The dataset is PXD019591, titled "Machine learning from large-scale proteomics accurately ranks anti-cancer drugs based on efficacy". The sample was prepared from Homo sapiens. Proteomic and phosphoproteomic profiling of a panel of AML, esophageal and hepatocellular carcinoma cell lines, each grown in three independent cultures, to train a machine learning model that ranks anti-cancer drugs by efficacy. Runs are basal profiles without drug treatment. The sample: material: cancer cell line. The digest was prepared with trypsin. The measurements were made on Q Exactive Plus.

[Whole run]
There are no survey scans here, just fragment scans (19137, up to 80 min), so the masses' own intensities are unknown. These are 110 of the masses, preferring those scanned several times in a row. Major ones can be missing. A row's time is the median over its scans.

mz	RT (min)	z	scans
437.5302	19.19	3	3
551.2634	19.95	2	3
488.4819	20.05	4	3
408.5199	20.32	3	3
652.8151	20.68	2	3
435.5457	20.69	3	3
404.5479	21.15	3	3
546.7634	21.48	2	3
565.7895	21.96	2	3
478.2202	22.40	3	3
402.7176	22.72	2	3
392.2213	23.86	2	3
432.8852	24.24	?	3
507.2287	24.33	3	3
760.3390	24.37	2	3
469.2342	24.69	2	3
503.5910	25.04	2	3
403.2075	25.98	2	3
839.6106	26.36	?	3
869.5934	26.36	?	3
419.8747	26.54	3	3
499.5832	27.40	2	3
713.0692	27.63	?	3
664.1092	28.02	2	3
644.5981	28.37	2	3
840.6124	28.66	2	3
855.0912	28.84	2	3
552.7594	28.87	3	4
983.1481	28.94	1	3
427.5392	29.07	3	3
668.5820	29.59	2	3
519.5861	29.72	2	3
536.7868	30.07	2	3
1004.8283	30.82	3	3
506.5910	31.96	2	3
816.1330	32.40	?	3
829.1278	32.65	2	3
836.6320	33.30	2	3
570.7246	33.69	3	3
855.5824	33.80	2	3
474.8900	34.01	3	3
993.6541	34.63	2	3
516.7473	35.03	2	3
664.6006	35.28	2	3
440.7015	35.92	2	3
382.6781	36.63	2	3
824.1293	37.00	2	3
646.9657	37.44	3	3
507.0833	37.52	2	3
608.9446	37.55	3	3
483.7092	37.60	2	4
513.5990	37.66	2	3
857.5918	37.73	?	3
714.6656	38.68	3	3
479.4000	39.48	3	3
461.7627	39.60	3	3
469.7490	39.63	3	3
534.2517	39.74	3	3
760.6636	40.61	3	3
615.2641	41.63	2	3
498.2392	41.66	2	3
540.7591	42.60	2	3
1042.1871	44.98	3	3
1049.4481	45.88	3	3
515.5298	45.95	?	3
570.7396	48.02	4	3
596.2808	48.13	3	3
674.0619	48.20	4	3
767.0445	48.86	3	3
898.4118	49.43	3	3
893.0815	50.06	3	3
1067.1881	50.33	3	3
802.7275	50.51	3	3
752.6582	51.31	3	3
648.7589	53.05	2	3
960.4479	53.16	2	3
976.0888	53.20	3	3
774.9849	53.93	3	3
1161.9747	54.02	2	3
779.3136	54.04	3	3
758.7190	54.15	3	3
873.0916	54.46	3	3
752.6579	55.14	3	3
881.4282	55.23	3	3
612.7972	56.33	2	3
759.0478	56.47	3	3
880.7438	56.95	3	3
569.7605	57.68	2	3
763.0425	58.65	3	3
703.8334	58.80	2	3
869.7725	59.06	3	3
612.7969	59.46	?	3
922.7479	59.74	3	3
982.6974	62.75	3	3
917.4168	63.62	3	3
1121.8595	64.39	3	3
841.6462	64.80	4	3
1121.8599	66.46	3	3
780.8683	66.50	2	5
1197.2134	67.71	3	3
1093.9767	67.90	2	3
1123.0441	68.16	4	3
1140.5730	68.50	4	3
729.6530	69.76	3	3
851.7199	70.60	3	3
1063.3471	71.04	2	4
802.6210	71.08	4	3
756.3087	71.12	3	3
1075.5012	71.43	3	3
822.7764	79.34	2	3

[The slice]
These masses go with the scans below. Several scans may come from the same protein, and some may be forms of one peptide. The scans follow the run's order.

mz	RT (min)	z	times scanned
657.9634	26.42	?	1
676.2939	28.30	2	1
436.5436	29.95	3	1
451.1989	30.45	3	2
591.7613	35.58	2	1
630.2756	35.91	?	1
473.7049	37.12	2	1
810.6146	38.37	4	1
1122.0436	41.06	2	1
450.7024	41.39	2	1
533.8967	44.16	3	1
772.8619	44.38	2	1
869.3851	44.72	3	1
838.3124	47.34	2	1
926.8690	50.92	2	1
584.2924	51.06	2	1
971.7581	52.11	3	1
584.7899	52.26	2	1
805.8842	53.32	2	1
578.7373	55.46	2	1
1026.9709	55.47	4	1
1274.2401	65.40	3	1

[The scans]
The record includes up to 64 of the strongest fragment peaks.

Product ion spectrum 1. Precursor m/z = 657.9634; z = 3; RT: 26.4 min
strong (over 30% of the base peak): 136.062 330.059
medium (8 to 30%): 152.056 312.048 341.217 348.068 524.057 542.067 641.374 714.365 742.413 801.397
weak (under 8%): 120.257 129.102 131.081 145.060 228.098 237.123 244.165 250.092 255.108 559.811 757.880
Peaks accounted for: {"y2 +PK": 244.17, "y3 +P": 341.22, "y6 +GSR": 641.37, "y7 +T": 742.41, "y1-H2O": 129.10, "y15-H3PO4++": 714.37, "y16-H3PO4++": 757.88, "y17-H3PO4++": 801.40, "b4-H2O": 255.11}
Call: GGGTSSGGSS[Phospho]TNSLTGSRPPK (0.25); alternatively GGGTSSGGS[Phospho]STNSLTGSRPPK (0.25); alternatively GGGTSSGGSSTNS[Phospho]LTGSRPPK (0.20); alternatively GGGTSSGGSST[Phospho]NSLTGSRPPK (0.15)
The site of the modification is ambiguous.

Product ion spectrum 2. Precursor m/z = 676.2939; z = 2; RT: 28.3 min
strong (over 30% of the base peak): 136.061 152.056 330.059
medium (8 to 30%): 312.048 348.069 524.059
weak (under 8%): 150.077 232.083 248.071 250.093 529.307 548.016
Peaks accounted for: {"y5": 529.31, "b2 +C[Carbamidomethyl]S": 248.07}
Call: C[Carbamidomethyl]SLHSAS[Phospho]PASVR (0.30); alternatively C[Carbamidomethyl]SLHS[Phospho]ASPASVR (0.20); alternatively C[Carbamidomethyl]S[Phospho]LHSASPASVR (0.05)
The site of the modification is ambiguous.

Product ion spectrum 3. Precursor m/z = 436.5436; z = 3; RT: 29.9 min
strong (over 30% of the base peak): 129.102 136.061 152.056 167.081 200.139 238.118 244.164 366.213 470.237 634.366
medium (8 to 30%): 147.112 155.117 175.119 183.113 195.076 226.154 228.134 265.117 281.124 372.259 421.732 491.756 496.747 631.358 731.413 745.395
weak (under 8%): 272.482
Peaks accounted for: {"y1 +K": 147.11, "y2 +P": 244.16, "y3 +K": 372.26, "y5 +C[Carbamidomethyl]V": 631.36, "y6 +N": 745.40, "y7++ +P": 421.73, "b2 +NL": 228.13, "y1-H2O": 129.10, "y2-H2O": 226.15, "y9-H3PO4++": 491.76, "a2": 200.14}
Call: NLAS[Phospho]PNC[Carbamidomethyl]VKPK (0.99)

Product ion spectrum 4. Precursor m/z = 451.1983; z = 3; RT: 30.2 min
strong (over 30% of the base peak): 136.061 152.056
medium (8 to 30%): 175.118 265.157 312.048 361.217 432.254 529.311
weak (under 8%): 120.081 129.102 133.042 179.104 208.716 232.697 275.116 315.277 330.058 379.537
Peaks accounted for: {"y1 +R": 175.12, "y3 +SV": 361.22, "y4 +A": 432.25, "y5 +P": 529.31, "y5++": 265.16, "a1": 133.04}
Call: C[Carbamidomethyl]SLHSAS[Phospho]PASVR (0.50); alternatively C[Carbamidomethyl]SLHS[Phospho]ASPASVR (0.25); alternatively C[Carbamidomethyl]S[Phospho]LHSASPASVR (0.15)
The site of the modification is ambiguous.

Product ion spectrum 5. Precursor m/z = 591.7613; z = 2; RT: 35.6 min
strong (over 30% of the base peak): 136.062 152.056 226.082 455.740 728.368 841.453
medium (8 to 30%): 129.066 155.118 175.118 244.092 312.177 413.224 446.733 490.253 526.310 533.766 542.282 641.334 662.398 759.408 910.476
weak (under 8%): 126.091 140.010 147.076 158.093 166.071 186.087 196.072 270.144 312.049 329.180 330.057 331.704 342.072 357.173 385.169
Peaks accounted for: {"y1 +R": 175.12, "y2 +H": 312.18, "y3 +T": 413.22, "y4 +L": 526.31, "y5 +D": 641.33, "y6 +S": 728.37, "y7 +L": 841.45, "b3 +SSS[Phospho]": 342.07, "y1-NH3": 158.09, "y8-H3PO4": 910.48, "y8-H3PO4++": 455.74, "b3-H3PO4": 244.09, "b4-H3PO4": 357.17, "a2": 147.08}
Call: SSS[Phospho]LSDLTHR (0.95)

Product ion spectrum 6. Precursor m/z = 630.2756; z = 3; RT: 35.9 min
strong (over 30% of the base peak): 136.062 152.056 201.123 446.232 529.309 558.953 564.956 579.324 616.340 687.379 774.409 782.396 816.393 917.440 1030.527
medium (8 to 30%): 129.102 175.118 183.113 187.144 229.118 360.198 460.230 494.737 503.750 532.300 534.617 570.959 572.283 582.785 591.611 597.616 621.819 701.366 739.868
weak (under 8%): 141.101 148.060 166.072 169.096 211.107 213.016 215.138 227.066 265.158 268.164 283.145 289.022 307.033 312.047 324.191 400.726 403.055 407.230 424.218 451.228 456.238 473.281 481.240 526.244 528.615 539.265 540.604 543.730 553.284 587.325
Peaks accounted for: {"y1 +R": 175.12, "y5": 529.31, "y5++": 265.16, "y6 +S": 616.34, "y7 +A": 687.38, "y8 +S": 774.41, "y9++ +H": 456.24, "b2 +TL": 215.14, "a2": 187.14, "p-H3PO4+++": 597.62}
Call: TLS[Phospho]RC[Carbamidomethyl]S[Phospho]LHSASPASVR (0.60); alternatively T[Phospho]LSRC[Carbamidomethyl]S[Phospho]LHSASPASVR (0.20); alternatively T[Phospho]LS[Phospho]RC[Carbamidomethyl]SLHSASPASVR (0.05)
The site of the modification is ambiguous.

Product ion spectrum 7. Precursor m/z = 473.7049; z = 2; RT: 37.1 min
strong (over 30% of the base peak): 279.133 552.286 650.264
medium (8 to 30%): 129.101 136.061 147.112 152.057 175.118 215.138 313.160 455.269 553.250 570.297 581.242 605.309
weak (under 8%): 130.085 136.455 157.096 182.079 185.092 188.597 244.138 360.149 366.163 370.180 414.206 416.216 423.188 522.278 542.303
Peaks accounted for: {"y1 +Y": 182.08, "y2 +P": 279.13, "y3 +S": 366.16, "b2 +RS": 244.14, "b5 +S[Phospho]GI": 581.24, "b3-H3PO4": 313.16, "b4-H3PO4": 370.18, "b6-H3PO4": 570.30, "b6-H2O": 650.26, "internal SP-CO": 157.10, "internal SP": 185.09}
Call: RSS[Phospho]GISPY (0.85); alternatively RS[Phospho]SGISPY (0.15)
The site of the modification is ambiguous.

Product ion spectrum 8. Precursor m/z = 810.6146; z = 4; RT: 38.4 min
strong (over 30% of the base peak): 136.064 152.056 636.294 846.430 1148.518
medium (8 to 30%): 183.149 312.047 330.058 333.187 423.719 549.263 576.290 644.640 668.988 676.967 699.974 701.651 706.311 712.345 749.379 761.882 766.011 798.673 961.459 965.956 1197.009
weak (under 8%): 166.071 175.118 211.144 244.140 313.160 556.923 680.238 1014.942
Peaks accounted for: {"y1 +R": 175.12, "y3 +AS": 333.19, "y5 +TD": 549.26, "y6 +S": 636.29, "y7 +I": 749.38, "y8 +P": 846.43, "y8++": 423.72, "y9 +D": 961.46, "b2 +RS": 244.14, "b16+++": 556.92, "b20++": 1014.94, "b20+++": 676.97, "b23+++ +SYD": 798.67, "b3-H3PO4": 313.16, "b6-H2O": 680.24, "b20-H3PO4++": 965.96, "b23-H3PO4++": 1148.52, "internal PL-CO": 183.15, "internal PL": 211.14}
Call: RSS[Phospho]EASPLGAGRPHNASSADSYDPISTDASR (0.55); alternatively RSSEAS[Phospho]PLGAGRPHNASSADSYDPISTDASR (0.25); alternatively RS[Phospho]SEASPLGAGRPHNASSADSYDPISTDASR (0.10)
The site of the modification is ambiguous.

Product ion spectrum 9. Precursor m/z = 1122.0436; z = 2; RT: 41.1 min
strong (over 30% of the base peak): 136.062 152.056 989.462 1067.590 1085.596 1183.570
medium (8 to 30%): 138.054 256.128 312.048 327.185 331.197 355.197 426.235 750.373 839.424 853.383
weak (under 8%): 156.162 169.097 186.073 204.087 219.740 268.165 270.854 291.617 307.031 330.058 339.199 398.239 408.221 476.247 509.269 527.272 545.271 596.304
Peaks accounted for: -
Call: unidentified

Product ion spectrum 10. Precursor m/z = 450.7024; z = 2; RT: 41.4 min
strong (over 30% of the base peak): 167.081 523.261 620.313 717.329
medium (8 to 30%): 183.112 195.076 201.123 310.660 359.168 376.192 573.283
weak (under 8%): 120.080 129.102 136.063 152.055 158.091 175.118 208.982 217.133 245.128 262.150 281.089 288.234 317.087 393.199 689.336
Peaks accounted for: {"y1 +R": 175.12, "y2 +S": 262.15, "y3 +N": 376.19, "y4 +F": 523.26, "y5 +P": 620.31, "y5++": 310.66, "b2 +LS[Phospho]": 281.09, "y1-NH3": 158.09, "y3-NH3": 359.17, "y6-H3PO4": 689.34, "b2-H3PO4": 183.11, "internal PF-CO": 217.13, "internal PF": 245.13, "immonium F": 120.08}
Call: LS[Phospho]PFNSR (0.99)

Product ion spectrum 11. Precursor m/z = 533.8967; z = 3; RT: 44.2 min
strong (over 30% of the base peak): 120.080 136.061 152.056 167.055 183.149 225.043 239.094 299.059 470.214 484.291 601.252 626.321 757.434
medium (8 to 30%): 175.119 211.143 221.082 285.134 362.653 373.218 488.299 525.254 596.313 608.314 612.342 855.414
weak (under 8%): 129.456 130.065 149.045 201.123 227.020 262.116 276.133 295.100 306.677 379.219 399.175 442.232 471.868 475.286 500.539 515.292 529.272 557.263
Peaks accounted for: {"y1 +R": 175.12, "y3 +PT": 373.22, "y6++ +PSS[Phospho]": 362.65, "b2 +HF": 285.13, "b3 +N": 399.18, "b4 +A": 470.21, "b5 +M": 601.25, "y5-H3PO4": 529.27, "y6-H3PO4": 626.32, "immonium F": 120.08}
Call: HFNAMFQPSS[Phospho]PTR (0.80); alternatively HFNAMFQPS[Phospho]SPTR (0.20)
The site of the modification is ambiguous.

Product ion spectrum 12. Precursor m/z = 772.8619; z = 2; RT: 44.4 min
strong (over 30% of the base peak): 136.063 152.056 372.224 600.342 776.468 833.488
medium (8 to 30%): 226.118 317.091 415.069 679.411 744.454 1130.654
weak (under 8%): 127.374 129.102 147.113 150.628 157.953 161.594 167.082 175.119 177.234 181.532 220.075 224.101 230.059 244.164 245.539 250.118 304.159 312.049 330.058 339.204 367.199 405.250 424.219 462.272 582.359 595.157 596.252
Peaks accounted for: {"y1 +K": 147.11, "y3 +PQ": 372.22, "y5 +PL": 582.36, "y6 +P": 679.41, "y7 +P": 776.47, "y8 +G": 833.49, "y11 +PTV": 1130.65, "b3 +C[Carbamidomethyl]SS[Phospho]": 415.07, "y1-H2O": 129.10, "y12-H3PO4++": 600.34, "b2-H2O": 230.06, "b3-H3PO4": 317.09, "b5-H2O": 595.16, "a2": 220.08, "internal PQ": 226.12, "internal LPQ": 339.20, "internal PPPL": 405.25}
Call: C[Carbamidomethyl]SS[Phospho]PTVGPPPLPQK (0.95); alternatively C[Carbamidomethyl]S[Phospho]SPTVGPPPLPQK (0.05)
The site of the modification is ambiguous.

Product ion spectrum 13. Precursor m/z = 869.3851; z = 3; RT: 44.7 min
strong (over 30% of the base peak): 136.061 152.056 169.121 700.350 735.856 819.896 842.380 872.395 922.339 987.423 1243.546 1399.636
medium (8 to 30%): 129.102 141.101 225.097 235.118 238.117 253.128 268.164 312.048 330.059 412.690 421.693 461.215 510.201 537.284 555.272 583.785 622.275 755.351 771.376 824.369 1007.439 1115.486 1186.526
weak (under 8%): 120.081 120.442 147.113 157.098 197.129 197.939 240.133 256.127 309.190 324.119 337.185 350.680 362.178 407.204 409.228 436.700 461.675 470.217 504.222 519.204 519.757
Peaks accounted for: {"y2 +PH": 253.13, "y3 +R": 409.23, "y4 +Q": 537.28, "y5 +Y": 700.35, "y5++": 350.68, "y7 +GD": 872.40, "y7++": 436.70, "y8 +D": 987.42, "y9 +Q": 1115.49, "y10 +A": 1186.53, "y11 +G": 1243.55, "y11++": 622.28, "y13 +GV": 1399.64, "b2 +HS": 225.10, "b10++": 519.20, "y2-H2O": 235.12, "b4-H3PO4": 407.20, "b8-H3PO4": 755.35, "b9-H3PO4": 842.38, "b9-H2O": 922.34, "b9-H3PO4++": 421.69, "b9-H2O++": 461.68, "b10-H3PO4++": 470.22, "b10-H2O++": 510.20, "b11-H3PO4++": 519.76, "b12-H3PO4++": 555.27, "b13-H3PO4++": 583.79, "internal GV-CO": 129.10, "internal GV": 157.10, "internal PV": 197.13, "internal PVA": 268.16, "immonium F": 120.08}
Call: HSLS[Phospho]SGGFSPVAGVGAQDGDYQRPH (0.50); alternatively HSLSS[Phospho]GGFSPVAGVGAQDGDYQRPH (0.35); alternatively HSLSSGGFS[Phospho]PVAGVGAQDGDYQRPH (0.10)
The site of the modification is ambiguous.

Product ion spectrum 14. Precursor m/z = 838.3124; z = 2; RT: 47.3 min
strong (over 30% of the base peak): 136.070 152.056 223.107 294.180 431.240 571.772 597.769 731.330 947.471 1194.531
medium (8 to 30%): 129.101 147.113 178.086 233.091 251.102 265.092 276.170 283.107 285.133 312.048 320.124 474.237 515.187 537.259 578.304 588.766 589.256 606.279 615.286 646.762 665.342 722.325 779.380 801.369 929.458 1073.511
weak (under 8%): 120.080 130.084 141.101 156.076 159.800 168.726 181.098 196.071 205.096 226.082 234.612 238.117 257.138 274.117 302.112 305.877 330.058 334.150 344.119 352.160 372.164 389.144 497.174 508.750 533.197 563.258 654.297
Peaks accounted for: {"y1 +K": 147.11, "y2 +F": 294.18, "y3 +H": 431.24, "y4 +F": 578.30, "y5 +S": 665.34, "y6 +N": 779.38, "y8 +PA": 947.47, "y8++": 474.24, "b2 +YS": 251.10, "y1-H2O": 129.10, "y1-NH3": 130.08, "y2-H2O": 276.17, "y8-H2O": 929.46, "y9-H3PO4++": 508.75, "y10-H3PO4": 1073.51, "y10-H3PO4++": 537.26, "b2-H2O": 233.09, "b3-H3PO4": 320.12, "a2": 223.11, "internal FH-CO": 257.14, "internal FH": 285.13, "internal SFH": 372.16, "internal PANSFH": 654.30, "immonium F": 120.08}
Call: YSS[Phospho]SGS[Phospho]PANSFHFK (0.60); alternatively YS[Phospho]SSGS[Phospho]PANSFHFK (0.20); alternatively YSSS[Phospho]GS[Phospho]PANSFHFK (0.15)
The site of the modification is ambiguous.

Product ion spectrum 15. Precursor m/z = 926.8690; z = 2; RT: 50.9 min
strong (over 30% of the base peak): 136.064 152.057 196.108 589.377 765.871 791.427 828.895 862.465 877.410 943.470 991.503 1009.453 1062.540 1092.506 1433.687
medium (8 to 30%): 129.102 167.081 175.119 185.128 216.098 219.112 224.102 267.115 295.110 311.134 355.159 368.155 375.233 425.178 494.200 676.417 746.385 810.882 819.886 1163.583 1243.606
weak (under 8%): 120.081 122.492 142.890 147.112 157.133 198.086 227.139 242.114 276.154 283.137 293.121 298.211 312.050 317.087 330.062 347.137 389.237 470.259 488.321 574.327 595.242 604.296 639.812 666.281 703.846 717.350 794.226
Peaks accounted for: {"y1 +R": 175.12, "y3 +SI": 375.23, "y4 +L": 488.32, "y5 +T": 589.38, "y7 +SD": 791.43, "y8 +A": 862.47, "y9 +E": 991.50, "y10 +A": 1062.54, "y11 +T": 1163.58, "y15-H3PO4": 1433.69, "y15-H3PO4++": 717.35, "y16-H3PO4++": 765.87, "b3-H3PO4": 224.10, "b4-H3PO4": 311.13, "b5-H3PO4": 368.16, "b6-H3PO4": 425.18, "internal PSG": 242.11}
Call: GS[Phospho]PSGGS[Phospho]TAEASDTLSIR (0.90); alternatively GSPS[Phospho]GGS[Phospho]TAEASDTLSIR (0.05)
The site of the modification is ambiguous.

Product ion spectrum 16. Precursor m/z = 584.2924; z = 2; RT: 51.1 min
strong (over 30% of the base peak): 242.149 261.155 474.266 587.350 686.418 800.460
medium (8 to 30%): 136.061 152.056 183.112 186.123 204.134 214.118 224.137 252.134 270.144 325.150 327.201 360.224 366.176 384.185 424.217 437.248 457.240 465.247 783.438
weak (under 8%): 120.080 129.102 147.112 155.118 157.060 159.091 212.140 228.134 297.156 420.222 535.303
Peaks accounted for: {"y1 +K": 147.11, "y2 +G": 204.13, "y3 +G": 261.16, "y4 +V": 360.22, "y5 +N": 474.27, "y6 +L": 587.35, "y7 +V": 686.42, "y8 +N": 800.46, "y1-H2O": 129.10, "y2-H2O": 186.12, "y5-NH3": 457.24, "y8-NH3": 783.44, "b2-H3PO4": 157.06, "b3-H3PO4": 270.14, "b4-H3PO4": 384.19, "p-H3PO4++": 535.30, "internal NV": 214.12, "internal LN": 228.13, "internal LNV": 327.20}
Call: SS[Phospho]LNVLNVGGK (0.70); alternatively S[Phospho]SLNVLNVGGK (0.30)
The site of the modification is ambiguous.

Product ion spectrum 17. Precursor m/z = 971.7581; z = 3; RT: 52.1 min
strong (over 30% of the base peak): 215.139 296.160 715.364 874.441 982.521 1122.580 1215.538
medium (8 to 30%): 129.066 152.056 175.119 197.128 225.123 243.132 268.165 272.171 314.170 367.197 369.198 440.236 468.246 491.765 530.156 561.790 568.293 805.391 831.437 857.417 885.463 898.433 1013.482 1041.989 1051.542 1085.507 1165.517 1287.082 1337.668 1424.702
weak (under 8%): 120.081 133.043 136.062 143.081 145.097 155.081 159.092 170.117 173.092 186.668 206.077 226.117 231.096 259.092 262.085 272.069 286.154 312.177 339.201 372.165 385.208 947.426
Peaks accounted for: {"y1 +R": 175.12, "y2 +H": 312.18, "y3 +G": 369.20, "y4 +A": 440.24, "y5 +Q": 568.29, "y6 +F": 715.36, "y8 +GL": 885.46, "y9 +P": 982.52, "y9++": 491.77, "y18++": 947.43, "b2 +EI": 243.13, "b3 +A": 314.17, "b4 +A": 385.21, "y10-H3PO4": 1051.54, "y11-H3PO4": 1122.58, "y11-H3PO4++": 561.79, "y14-H3PO4": 1337.67, "y15-H3PO4": 1424.70, "y17-H3PO4++": 805.39, "y18-H3PO4++": 898.43, "y20-H3PO4++": 1013.48, "y21-H3PO4++": 1041.99, "y22-H3PO4++": 1085.51, "y23-H3PO4++": 1165.52, "y26-H3PO4++": 1287.08, "b2-H2O": 225.12, "b3-H2O": 296.16, "b4-H2O": 367.20, "b5-H2O": 468.25, "a2": 215.14, "internal GA": 129.07, "internal AA": 143.08, "internal AT-CO": 145.10, "internal PG": 155.08, "internal AT": 173.09, "internal TE": 231.10, "internal TC[Carbamidomethyl]": 262.09, "internal PGL": 268.17, "internal WGQ": 372.17, "immonium F": 120.08, "immonium C(cam)": 133.04, "immonium W": 159.09}
Call: EIAATC[Carbamidomethyl]SGTEWGQSSGAAS[Phospho]PGLFQAGHR (0.99)

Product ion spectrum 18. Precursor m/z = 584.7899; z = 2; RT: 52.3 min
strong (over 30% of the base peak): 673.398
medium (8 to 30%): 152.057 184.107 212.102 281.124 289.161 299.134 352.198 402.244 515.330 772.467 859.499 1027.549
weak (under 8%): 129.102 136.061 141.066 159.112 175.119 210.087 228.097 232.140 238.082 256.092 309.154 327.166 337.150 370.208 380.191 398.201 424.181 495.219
Peaks accounted for: {"y1 +R": 175.12, "y2 +G": 232.14, "y3 +G": 289.16, "y4 +I": 402.24, "y5 +L": 515.33, "y7 +SA": 673.40, "y8 +V": 772.47, "y9 +S": 859.50, "b2-H3PO4": 141.07, "b3-H3PO4": 212.10, "b4-H3PO4": 299.13, "b5-H3PO4": 398.20}
Call: AS[Phospho]ASVSALIGGR (0.99)

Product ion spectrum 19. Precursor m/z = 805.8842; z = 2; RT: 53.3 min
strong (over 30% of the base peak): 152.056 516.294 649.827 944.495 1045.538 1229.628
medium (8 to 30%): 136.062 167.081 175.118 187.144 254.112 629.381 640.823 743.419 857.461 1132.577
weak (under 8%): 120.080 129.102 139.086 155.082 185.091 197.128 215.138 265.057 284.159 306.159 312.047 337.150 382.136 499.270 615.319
Peaks accounted for: {"y1 +R": 175.12, "y2 +M": 306.16, "y4 +PL": 516.29, "y5 +I": 629.38, "y6 +N": 743.42, "y7 +N": 857.46, "y8 +S": 944.50, "y9 +T": 1045.54, "y10 +S": 1132.58, "y11 +P": 1229.63, "y11++": 615.32, "b2 +TI": 215.14, "b3 +S[Phospho]": 382.14, "y4-NH3": 499.27, "y12-H3PO4++": 649.83, "b2-H2O": 197.13, "b3-H3PO4": 284.16, "a2": 187.14, "internal PS-H2O": 167.08, "internal PS": 185.09, "internal S[Phospho]P": 265.06}
Call: TIS[Phospho]PSTSNNIPLMR (0.99)

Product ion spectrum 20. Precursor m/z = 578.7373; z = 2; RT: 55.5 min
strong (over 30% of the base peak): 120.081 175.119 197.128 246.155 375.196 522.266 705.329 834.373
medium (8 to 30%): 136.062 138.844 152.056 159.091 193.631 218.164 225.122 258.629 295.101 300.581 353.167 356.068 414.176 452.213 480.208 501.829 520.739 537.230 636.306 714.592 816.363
Peaks accounted for: {"y1 +R": 175.12, "y2 +A": 246.16, "y3 +E": 375.20, "y4 +F": 522.27, "y6 +GG": 636.31, "b2 +[Gln->pyro-Glu]-QL": 225.12, "y7-H3PO4": 705.33, "y7-H3PO4++": 353.17, "y8-H3PO4": 834.37, "b5-H3PO4": 480.21, "b6-H3PO4": 537.23, "a2": 197.13, "immonium F": 120.08}
Call: [Gln->pyro-Glu]-QLES[Phospho]GGFEAR (0.99)

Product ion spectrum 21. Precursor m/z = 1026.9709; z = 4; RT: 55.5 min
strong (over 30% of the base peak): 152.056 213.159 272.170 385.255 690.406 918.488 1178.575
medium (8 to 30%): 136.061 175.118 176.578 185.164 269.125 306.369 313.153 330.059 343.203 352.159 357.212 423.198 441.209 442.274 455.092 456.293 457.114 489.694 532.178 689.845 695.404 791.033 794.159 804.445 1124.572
Peaks accounted for: -
Call: no reliable match

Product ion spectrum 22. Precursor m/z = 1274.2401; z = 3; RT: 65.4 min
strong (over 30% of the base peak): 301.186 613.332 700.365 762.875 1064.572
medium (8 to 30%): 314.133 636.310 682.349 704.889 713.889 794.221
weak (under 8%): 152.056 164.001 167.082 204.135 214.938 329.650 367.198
Peaks accounted for: {"y2 +GK": 204.14, "y3 +P": 301.19, "y7": 613.33, "y8 +S": 700.37, "y12": 1064.57, "y16++": 762.88, "y8-H2O": 682.35, "y16-H3PO4++": 713.89}
Call: AMVADNSLYDPES[Phospho]PVTPSTPGSPPVS[Phospho]PGPLSPGGTPGK (0.20); alternatively AMVADNSLYDPESPVT[Phospho]PSTPGSPPVS[Phospho]PGPLSPGGTPGK (0.10); alternatively AMVADNSLYDPESPVTPST[Phospho]PGSPPVS[Phospho]PGPLSPGGTPGK (0.10); alternatively AMVADNS[Phospho]LYDPESPVTPSTPGSPPVS[Phospho]PGPLSPGGTPGK (0.05)
The site of the modification is ambiguous.

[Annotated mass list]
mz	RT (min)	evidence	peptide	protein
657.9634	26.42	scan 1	GGGTSSGGSS[Phospho]TNSLTGSRPPK (site uncertain)	EEIG1
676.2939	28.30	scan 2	C[Carbamidomethyl]SLHSAS[Phospho]PASVR (only a guess)	NHSL3, if the peptide is right
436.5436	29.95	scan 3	NLAS[Phospho]PNC[Carbamidomethyl]VKPK	PJA1
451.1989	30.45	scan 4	C[Carbamidomethyl]SLHSAS[Phospho]PASVR (site uncertain)	NHSL3
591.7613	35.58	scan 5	SSS[Phospho]LSDLTHR	EEIG1
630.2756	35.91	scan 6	TLS[Phospho]RC[Carbamidomethyl]S[Phospho]LHSASPASVR (site uncertain)	NHSL3
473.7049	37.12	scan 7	RSS[Phospho]GISPY (site uncertain)	GLI2
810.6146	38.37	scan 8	RSS[Phospho]EASPLGAGRPHNASSADSYDPISTDASR (site uncertain)	GLI2
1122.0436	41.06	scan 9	unknown	-
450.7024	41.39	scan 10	LS[Phospho]PFNSR	PLEKHG3
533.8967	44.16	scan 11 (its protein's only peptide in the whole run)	HFNAMFQPSS[Phospho]PTR (site uncertain)	GTF3C2 (rests on one peptide)
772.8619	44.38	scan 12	C[Carbamidomethyl]SS[Phospho]PTVGPPPLPQK (site uncertain)	PPFIBP2
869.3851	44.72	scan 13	HSLS[Phospho]SGGFSPVAGVGAQDGDYQRPH (site uncertain)	DCBLD1
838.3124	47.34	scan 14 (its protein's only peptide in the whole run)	YSS[Phospho]SGS[Phospho]PANSFHFK (site uncertain)	EEF2K (rests on one peptide)
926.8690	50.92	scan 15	GS[Phospho]PSGGS[Phospho]TAEASDTLSIR (site uncertain)	NHSL3
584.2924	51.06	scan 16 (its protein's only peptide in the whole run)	SS[Phospho]LNVLNVGGK (site uncertain)	KLC1 (or a close relative) (rests on one peptide)
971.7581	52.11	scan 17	EIAATC[Carbamidomethyl]SGTEWGQSSGAAS[Phospho]PGLFQAGHR	NUMB
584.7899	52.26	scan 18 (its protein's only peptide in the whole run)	AS[Phospho]ASVSALIGGR	CRK (rests on one peptide)
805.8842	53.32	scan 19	TIS[Phospho]PSTSNNIPLMR	PRKD1 (or a close relative)
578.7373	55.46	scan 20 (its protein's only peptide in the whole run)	[Gln->pyro-Glu]-QLES[Phospho]GGFEAR	EXOC8 (rests on one peptide)
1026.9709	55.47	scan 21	unknown	-
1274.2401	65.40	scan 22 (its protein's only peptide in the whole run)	AMVADNSLYDPES[Phospho]PVTPSTPGSPPVS[Phospho]PGPLSPGGTPGK (only a guess)	RELL1, if the peptide is right (rests on one peptide)

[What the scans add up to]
- Scans 1 and 5: 2 peptides of Early estrogen-induced gene 1 protein (EEIG1, Q5T9C2). These scans cover residues 177-197 and 249-258 of its 384 residues.
- Scans 4, 6 and 15: 3 peptides of NHS-like protein 3 (NHSL3, Q9P206). These scans cover residues 317-332 and 403-420 of its 1035 residues. Scan 2 may belong here too.
- Scans 7 and 8: 2 peptides of Zinc finger protein GLI2 (GLI2, P10070). These scans cover residues 822-829 and 834-864 of its 1586 residues.